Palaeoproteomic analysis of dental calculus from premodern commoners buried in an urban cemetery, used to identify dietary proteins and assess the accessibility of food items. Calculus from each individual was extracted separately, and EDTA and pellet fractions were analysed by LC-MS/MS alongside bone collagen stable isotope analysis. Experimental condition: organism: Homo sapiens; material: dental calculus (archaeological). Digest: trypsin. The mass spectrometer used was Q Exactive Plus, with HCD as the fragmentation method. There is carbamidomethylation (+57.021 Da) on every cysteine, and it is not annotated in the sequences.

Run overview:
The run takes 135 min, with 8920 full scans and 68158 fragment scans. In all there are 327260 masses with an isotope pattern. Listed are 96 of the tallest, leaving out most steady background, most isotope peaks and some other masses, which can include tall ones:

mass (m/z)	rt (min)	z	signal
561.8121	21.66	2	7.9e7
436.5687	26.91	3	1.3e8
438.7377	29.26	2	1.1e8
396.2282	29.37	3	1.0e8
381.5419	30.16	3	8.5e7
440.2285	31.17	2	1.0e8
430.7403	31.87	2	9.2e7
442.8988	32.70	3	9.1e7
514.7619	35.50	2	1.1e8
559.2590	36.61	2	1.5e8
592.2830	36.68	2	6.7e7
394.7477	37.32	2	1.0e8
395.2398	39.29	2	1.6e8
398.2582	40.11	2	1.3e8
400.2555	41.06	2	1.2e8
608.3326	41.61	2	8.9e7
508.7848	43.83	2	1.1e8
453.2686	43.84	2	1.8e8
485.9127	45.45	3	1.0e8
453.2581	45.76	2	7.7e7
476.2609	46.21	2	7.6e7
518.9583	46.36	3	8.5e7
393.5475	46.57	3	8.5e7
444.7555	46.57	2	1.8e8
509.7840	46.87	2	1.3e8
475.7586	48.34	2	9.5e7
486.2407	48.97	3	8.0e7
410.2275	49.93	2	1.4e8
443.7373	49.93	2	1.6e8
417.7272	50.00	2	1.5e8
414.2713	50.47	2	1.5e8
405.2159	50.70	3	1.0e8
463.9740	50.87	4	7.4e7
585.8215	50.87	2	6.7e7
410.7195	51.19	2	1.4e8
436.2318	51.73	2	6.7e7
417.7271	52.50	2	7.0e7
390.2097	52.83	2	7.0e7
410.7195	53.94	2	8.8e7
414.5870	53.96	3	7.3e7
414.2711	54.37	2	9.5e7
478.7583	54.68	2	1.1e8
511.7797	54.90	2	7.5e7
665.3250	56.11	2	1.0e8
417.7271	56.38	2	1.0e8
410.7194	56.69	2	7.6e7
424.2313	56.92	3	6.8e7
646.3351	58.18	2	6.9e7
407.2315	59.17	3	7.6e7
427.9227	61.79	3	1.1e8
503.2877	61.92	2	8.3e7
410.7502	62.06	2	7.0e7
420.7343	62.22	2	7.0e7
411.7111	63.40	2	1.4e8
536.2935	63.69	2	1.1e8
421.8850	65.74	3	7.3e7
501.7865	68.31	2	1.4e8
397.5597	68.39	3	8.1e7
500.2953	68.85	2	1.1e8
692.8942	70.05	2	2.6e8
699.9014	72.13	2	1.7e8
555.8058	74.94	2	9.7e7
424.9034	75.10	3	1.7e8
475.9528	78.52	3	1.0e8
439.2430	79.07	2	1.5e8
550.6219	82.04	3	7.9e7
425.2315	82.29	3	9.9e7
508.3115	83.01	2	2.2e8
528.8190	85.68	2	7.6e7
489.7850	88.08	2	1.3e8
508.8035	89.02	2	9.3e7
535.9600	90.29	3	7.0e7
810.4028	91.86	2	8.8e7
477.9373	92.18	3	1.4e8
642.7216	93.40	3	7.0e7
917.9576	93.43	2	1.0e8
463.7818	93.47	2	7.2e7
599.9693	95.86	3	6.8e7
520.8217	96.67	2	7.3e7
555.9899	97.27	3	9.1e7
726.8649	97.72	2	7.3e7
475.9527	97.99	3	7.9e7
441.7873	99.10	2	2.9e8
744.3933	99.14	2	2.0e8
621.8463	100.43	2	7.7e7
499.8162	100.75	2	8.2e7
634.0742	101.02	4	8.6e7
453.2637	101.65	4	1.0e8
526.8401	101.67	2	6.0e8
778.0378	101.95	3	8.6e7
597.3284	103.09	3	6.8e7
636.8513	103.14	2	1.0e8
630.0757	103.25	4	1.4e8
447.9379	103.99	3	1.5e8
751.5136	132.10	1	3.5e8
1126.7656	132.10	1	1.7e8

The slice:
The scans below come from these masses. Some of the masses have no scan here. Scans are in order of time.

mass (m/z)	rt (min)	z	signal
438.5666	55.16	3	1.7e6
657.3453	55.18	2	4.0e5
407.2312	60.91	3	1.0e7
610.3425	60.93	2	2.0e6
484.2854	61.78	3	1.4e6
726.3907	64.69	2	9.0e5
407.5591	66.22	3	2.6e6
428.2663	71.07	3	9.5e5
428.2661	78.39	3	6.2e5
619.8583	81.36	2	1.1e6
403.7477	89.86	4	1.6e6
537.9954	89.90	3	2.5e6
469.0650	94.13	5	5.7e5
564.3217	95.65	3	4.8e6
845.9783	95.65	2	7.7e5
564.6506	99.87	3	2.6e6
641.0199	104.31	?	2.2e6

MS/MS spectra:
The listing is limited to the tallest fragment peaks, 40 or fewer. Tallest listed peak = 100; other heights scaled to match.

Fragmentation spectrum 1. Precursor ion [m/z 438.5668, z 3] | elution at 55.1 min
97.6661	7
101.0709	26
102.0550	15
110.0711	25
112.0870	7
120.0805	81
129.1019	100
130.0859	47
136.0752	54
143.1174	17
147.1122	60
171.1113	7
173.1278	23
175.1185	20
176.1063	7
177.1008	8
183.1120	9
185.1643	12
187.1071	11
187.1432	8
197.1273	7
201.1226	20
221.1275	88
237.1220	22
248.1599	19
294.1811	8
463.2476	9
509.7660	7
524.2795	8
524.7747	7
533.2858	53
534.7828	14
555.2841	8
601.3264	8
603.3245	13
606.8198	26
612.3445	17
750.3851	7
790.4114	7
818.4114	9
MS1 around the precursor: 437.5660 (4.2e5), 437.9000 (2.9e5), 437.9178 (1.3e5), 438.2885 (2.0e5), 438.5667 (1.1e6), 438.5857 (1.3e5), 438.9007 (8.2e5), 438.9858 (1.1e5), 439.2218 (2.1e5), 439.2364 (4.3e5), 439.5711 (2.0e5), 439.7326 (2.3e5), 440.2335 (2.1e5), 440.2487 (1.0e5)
Peptide: TFFRGLESQTK [0.90]
Fragment annotation:
101.0709 immonium Q
102.0550 immonium E
112.0870 immonium R-NH3
120.0805 immonium F
129.1019 y1-H2O
130.0859 y1-NH3
143.1174 internal GL-CO
147.1122 y1
171.1113 internal GL
221.1275 a2
248.1599 y2
463.2476 y4
524.2795 y9-H2O++
533.2858 y9++
606.8198 y10++

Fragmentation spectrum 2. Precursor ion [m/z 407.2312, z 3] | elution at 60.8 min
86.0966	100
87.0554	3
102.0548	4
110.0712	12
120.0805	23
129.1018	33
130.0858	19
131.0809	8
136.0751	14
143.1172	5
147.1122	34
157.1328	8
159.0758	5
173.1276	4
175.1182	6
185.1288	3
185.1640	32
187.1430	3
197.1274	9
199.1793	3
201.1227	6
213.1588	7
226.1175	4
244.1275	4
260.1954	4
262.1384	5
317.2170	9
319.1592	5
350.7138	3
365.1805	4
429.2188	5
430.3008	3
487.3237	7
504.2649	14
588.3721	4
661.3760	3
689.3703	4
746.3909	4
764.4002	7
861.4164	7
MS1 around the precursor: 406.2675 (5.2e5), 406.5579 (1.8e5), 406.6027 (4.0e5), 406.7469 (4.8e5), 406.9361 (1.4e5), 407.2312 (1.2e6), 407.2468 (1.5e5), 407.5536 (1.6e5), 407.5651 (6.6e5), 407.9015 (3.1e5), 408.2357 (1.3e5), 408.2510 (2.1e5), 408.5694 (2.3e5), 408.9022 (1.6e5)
Peptide: LVSANRLFGDK [0.90]
Fragment annotation:
86.0966 immonium L/I
87.0554 immonium N
120.0805 immonium F
129.1018 y1-H2O
130.0858 y1-NH3
131.0809 internal SA-CO
147.1122 y1
159.0758 internal SA
185.1640 a2
213.1588 b2
244.1275 y2-H2O
262.1384 y2
319.1592 y3
429.2188 internal SANR
504.2649 y9++

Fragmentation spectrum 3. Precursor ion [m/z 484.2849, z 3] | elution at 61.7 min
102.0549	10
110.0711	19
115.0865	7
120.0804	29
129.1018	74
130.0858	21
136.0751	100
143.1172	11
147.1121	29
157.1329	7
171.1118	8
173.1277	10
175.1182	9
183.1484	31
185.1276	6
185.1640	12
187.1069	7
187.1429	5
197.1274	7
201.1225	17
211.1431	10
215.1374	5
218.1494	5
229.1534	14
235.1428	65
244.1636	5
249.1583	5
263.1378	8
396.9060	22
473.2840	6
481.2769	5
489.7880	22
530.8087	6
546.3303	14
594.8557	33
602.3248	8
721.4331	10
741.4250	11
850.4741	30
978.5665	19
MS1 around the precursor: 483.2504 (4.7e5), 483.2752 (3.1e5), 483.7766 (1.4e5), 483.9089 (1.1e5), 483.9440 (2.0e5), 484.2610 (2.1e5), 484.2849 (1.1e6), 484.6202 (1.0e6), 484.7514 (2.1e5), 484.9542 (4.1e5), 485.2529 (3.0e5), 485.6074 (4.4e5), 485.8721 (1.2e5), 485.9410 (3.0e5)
Peptide: YVPLKETIRGFK [0.99]
Fragment annotation:
102.0549 immonium E
120.0804 immonium F
129.1018 y1-H2O
130.0858 y1-NH3
136.0751 immonium Y
147.1121 y1
183.1484 internal PL-CO
187.1429 internal TI-CO
197.1274 internal VP
211.1431 internal PL
215.1374 internal TI
235.1428 a2
263.1378 b2
396.9060 y10+++
481.2769 y8-NH3++
489.7880 y8++
546.3303 y9++
594.8557 y10++
721.4331 y6
850.4741 y7
978.5665 y8

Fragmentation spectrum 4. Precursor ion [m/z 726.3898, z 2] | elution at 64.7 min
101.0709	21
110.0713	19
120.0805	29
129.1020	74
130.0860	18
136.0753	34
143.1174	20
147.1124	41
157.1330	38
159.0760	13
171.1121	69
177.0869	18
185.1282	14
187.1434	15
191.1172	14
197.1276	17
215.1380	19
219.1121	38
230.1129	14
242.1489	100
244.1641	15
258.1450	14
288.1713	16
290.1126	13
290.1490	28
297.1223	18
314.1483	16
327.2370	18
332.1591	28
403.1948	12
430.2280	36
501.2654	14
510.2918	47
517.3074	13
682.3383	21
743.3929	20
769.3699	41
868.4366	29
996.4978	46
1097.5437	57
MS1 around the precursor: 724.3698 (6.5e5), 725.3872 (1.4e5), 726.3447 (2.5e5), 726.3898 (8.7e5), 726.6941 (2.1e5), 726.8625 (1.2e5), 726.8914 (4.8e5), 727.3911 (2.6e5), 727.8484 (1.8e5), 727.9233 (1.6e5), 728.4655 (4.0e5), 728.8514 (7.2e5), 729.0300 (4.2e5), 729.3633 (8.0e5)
Peptide: VAAITGAVSGDTYVK [0.99]
Fragment annotation:
129.1020 y1-H2O
130.0860 y1-NH3
136.0753 immonium Y
143.1174 a2
147.1124 y1
157.1330 internal AI-CO
159.0760 internal TG
171.1121 b2
185.1282 internal AI
187.1434 internal IT-CO
197.1276 internal IT-H2O
215.1380 internal IT
230.1129 internal TGA
242.1489 b3
258.1450 internal AVS
510.2918 y4
682.3383 y6
769.3699 y7
868.4366 y8
996.4978 y10
1097.5437 y11

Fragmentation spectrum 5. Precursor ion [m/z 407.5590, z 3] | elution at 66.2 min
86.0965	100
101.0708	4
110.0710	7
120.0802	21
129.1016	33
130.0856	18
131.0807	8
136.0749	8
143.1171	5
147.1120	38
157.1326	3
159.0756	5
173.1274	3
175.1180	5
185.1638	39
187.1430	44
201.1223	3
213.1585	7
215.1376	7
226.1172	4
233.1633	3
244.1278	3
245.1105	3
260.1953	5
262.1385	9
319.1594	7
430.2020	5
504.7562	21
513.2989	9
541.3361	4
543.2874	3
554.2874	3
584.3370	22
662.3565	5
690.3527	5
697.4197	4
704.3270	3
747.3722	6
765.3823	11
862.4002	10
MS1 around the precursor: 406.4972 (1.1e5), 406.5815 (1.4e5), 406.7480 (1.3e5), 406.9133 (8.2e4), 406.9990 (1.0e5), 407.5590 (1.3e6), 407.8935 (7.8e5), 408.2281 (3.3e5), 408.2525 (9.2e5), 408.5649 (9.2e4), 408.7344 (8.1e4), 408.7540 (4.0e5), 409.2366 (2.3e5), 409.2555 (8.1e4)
Against scan 2, the neutral mass is about 0.98 Da heavier. Recurring here: scan 2's b2, y1, y2 and y3. Moved by the same mass, divided by the ion's charge: scan 2's y9++ to 504.7562.
Peptide: LVSAN(deam)RLFGDK [0.90]
Fragment annotation:
86.0965 immonium L/I
120.0802 immonium F
129.1016 y1-H2O
130.0856 y1-NH3
131.0807 internal SA-CO
147.1120 y1
159.0756 internal SA
185.1638 a2
213.1585 b2
244.1278 y2-H2O
245.1105 y2-NH3
262.1385 y2
319.1594 y3
430.2020 internal SAN(deam)R
504.7562 y9++
554.2874 y10++

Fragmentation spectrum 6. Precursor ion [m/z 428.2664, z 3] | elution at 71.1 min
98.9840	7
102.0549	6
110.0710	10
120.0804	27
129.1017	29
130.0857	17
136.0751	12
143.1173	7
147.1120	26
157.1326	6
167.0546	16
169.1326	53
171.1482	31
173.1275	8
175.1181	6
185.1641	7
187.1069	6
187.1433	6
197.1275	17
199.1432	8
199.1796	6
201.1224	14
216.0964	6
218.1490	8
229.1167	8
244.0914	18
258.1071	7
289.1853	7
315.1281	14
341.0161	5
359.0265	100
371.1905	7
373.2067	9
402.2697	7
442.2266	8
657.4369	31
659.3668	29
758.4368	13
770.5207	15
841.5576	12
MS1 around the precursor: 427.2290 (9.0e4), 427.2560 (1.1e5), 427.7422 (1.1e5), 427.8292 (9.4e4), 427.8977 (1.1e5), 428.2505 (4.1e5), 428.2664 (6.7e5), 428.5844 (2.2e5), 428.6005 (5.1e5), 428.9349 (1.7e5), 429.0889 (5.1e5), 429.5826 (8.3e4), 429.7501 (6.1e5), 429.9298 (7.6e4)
Peptide: VVNEAIGALRIK [0.90]
Fragment annotation:
102.0549 immonium E
129.1017 y1-H2O
130.0857 y1-NH3
147.1120 y1
171.1482 a2
199.1432 b2
315.1281 internal NEA
371.1905 internal EAIG
442.2266 b4
657.4369 y6
770.5207 y7
841.5576 y8

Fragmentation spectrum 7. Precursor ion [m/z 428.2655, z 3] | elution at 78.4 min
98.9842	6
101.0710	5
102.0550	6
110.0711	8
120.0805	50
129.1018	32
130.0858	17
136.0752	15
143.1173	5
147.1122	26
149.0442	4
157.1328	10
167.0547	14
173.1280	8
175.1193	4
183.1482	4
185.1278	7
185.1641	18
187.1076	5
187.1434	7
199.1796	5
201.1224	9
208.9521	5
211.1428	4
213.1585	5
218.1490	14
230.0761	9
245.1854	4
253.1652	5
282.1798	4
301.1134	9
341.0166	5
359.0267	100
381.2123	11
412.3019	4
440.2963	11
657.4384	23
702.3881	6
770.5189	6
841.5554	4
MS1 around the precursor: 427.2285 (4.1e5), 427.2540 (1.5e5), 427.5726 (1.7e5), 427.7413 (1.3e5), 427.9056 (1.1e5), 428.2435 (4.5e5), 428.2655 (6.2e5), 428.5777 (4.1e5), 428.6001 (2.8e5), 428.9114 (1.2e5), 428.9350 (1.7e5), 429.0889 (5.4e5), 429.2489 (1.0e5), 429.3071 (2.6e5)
Same precursor as scan 6, but 7 min later. Shared peaks include scan 6's y1, y6, y7 and y8.
Peptide: VVNEAIGALRIK [0.90]
Fragment annotation:
102.0550 immonium E
129.1018 y1-H2O
130.0858 y1-NH3
147.1122 y1
657.4384 y6
770.5189 y7
841.5554 y8

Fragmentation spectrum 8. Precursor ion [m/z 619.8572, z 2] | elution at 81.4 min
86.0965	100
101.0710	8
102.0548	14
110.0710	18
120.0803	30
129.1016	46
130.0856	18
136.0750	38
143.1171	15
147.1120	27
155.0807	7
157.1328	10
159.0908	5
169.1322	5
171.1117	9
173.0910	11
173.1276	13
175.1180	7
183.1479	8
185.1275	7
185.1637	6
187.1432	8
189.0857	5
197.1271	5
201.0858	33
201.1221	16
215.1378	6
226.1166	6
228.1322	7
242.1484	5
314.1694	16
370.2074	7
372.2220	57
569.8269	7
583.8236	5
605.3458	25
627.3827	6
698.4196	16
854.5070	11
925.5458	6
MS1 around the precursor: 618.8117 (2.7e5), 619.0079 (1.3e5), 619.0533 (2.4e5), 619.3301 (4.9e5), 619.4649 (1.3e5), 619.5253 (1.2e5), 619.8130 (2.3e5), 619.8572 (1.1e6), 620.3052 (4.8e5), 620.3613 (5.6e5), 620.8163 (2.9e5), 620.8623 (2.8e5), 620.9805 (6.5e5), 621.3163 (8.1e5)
Peptide: AQ(deam)LAGVAAAIPGAK [0.99]
Fragment annotation:
86.0965 immonium L/I
129.1016 y1-H2O
130.0856 y1-NH3
143.1171 internal VA-CO
147.1120 y1
155.0807 internal PG
157.1328 internal LA-CO
171.1117 internal VA
173.0910 a2
185.1275 internal LA
201.0858 b2
201.1221 y2-NH3
226.1166 internal PGA
228.1322 internal AGV
242.1484 internal LAG
314.1694 b3
372.2220 y4
627.3827 y7
698.4196 y8
854.5070 y10
925.5458 y11

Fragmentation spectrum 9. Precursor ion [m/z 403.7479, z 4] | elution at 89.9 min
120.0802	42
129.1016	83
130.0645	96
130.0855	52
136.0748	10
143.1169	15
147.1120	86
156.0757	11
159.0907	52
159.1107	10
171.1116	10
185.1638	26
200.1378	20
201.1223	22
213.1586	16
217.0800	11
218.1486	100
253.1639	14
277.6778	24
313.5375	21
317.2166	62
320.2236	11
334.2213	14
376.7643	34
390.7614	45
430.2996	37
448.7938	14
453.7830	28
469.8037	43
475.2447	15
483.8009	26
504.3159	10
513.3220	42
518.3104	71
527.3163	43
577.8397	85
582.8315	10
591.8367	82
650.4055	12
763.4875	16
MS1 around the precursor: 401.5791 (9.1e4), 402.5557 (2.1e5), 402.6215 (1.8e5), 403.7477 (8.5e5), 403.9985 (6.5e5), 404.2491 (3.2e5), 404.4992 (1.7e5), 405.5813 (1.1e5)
Peptide: LRAGRLLWSELVAK [0.99]
Fragment annotation:
129.1016 y1-H2O
130.0855 y1-NH3
143.1169 internal VA-CO
147.1120 y1
159.0907 immonium W
159.1107 y3++
171.1116 internal VA
185.1638 internal LV-CO
200.1378 y2-H2O
201.1223 y2-NH3
213.1586 internal LV
217.0800 internal SE
218.1486 y2
253.1639 b2-NH3
277.6778 b5++
317.2166 y3
334.2213 b6++
390.7614 b7++
430.2996 y4
483.8009 b8++
518.3104 b9-H2O++
527.3163 b9++
582.8315 b10-H2O++
591.8367 b10++
650.4055 b6-NH3
763.4875 b7-NH3

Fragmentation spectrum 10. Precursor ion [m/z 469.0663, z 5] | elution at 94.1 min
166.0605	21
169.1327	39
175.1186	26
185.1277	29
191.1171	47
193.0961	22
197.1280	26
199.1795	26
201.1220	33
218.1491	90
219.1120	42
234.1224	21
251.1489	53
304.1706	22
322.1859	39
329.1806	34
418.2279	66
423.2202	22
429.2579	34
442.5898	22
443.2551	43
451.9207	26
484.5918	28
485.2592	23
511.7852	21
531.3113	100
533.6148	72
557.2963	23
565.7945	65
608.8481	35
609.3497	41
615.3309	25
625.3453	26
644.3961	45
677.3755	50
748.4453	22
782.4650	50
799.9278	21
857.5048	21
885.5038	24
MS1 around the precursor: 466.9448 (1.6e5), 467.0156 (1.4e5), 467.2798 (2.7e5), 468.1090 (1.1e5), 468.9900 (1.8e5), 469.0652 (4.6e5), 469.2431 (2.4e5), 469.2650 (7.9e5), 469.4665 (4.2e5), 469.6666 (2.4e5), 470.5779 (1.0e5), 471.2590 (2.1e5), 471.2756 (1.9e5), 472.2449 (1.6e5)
Peptide: FAIHPVAGRLPGHMNVLLAEAK [0.90]
Fragment annotation:
169.1327 internal PV-CO
185.1277 internal AI
191.1171 a2
197.1280 internal PV
201.1220 y2-NH3
218.1491 y2
219.1120 b2
251.1489 internal IH
322.1859 internal AIH
329.1806 y3-H2O
418.2279 y4
429.2579 y8++
451.9207 b13+++
531.3113 y5
533.6148 b15+++
608.8481 b12++
609.3497 b12++ iso1
644.3961 y6
677.3755 b13++
857.5048 y8

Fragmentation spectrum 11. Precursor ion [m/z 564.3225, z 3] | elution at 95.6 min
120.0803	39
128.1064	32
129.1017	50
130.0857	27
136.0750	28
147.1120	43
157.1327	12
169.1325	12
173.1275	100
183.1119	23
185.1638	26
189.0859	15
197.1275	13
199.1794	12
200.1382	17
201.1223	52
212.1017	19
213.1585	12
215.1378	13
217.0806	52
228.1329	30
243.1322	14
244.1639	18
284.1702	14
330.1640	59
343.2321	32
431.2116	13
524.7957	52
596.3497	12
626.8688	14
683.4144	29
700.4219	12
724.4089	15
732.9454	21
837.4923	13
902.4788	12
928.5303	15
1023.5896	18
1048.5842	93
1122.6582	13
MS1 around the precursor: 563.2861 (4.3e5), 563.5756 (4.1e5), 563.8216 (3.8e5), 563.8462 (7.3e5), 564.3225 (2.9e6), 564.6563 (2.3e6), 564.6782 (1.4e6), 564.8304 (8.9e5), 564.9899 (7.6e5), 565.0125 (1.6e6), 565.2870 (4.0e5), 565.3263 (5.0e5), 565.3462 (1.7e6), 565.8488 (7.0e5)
Peptide: VTSELLPNLQQALHK [0.95]
Fragment annotation:
129.1017 y1-H2O
130.0857 y1-NH3
147.1120 y1
173.1275 a2
183.1119 b2-H2O
189.0859 internal TS
200.1382 internal NL-CO
201.1223 b2
212.1017 internal PN
215.1378 internal EL-CO
217.0806 internal SE
228.1329 internal NL
243.1322 internal EL
284.1702 y2
330.1640 internal SEL
431.2116 internal TSEL
524.7957 y9++
596.3497 y5
724.4089 y6
837.4923 y7
1048.5842 y9

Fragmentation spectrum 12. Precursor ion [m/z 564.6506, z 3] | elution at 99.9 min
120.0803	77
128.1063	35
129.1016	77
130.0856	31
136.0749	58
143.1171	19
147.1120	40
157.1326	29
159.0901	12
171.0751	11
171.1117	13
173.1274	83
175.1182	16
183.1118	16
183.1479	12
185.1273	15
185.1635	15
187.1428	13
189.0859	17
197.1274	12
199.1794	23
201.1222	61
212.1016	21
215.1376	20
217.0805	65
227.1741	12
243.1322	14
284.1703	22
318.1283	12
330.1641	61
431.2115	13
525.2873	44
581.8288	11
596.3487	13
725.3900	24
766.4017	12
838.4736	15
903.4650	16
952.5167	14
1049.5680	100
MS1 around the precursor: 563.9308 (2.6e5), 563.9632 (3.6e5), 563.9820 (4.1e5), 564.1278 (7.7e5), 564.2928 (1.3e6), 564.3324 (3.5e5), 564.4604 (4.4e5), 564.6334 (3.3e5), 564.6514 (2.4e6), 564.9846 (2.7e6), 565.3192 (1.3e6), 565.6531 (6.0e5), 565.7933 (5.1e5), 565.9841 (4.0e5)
Relative to scan 11, the neutral mass is about 0.98 Da heavier. The peaks in common include scan 11's b2, y1, y2 and y5. Moved by the same mass, divided by the ion's charge: that scan's y6 to 725.3900, y7 to 838.4736, y9 to 1049.5680, y9++ to 525.2873.
Peptide: VTSELLPNLQ(deam)QALHK [0.98]
Fragment annotation:
129.1016 y1-H2O
130.0856 y1-NH3
147.1120 y1
157.1326 internal AL-CO
171.0751 internal TS-H2O
173.1274 a2
183.1118 b2-H2O
185.1273 internal AL
189.0859 internal TS
199.1794 internal LL-CO
201.1222 b2
212.1016 internal PN
215.1376 internal EL-CO
217.0805 internal SE
227.1741 internal LL
243.1322 internal EL
284.1703 y2
318.1283 internal TSE
330.1641 internal SEL
431.2115 internal TSEL
525.2873 y9++
581.8288 y10++
596.3487 y5
725.3900 y6
838.4736 y7
952.5167 y8
1049.5680 y9

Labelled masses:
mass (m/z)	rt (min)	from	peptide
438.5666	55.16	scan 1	TFFRGLESQTK
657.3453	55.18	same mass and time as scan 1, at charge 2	TFFRGLESQTK
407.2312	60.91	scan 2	LVSANRLFGDK
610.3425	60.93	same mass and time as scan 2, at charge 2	LVSANRLFGDK
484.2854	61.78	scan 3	YVPLKETIRGFK
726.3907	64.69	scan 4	VAAITGAVSGDTYVK
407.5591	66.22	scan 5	LVSAN(deam)RLFGDK
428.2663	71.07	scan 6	VVNEAIGALRIK
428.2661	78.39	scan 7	VVNEAIGALRIK
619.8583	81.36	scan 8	AQ(deam)LAGVAAAIPGAK
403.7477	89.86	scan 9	LRAGRLLWSELVAK
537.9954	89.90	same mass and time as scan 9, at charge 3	LRAGRLLWSELVAK
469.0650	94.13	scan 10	FAIHPVAGRLPGHMNVLLAEAK
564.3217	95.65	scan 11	VTSELLPNLQQALHK
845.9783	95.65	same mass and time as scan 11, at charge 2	VTSELLPNLQQALHK
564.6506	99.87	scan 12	VTSELLPNLQ(deam)QALHK
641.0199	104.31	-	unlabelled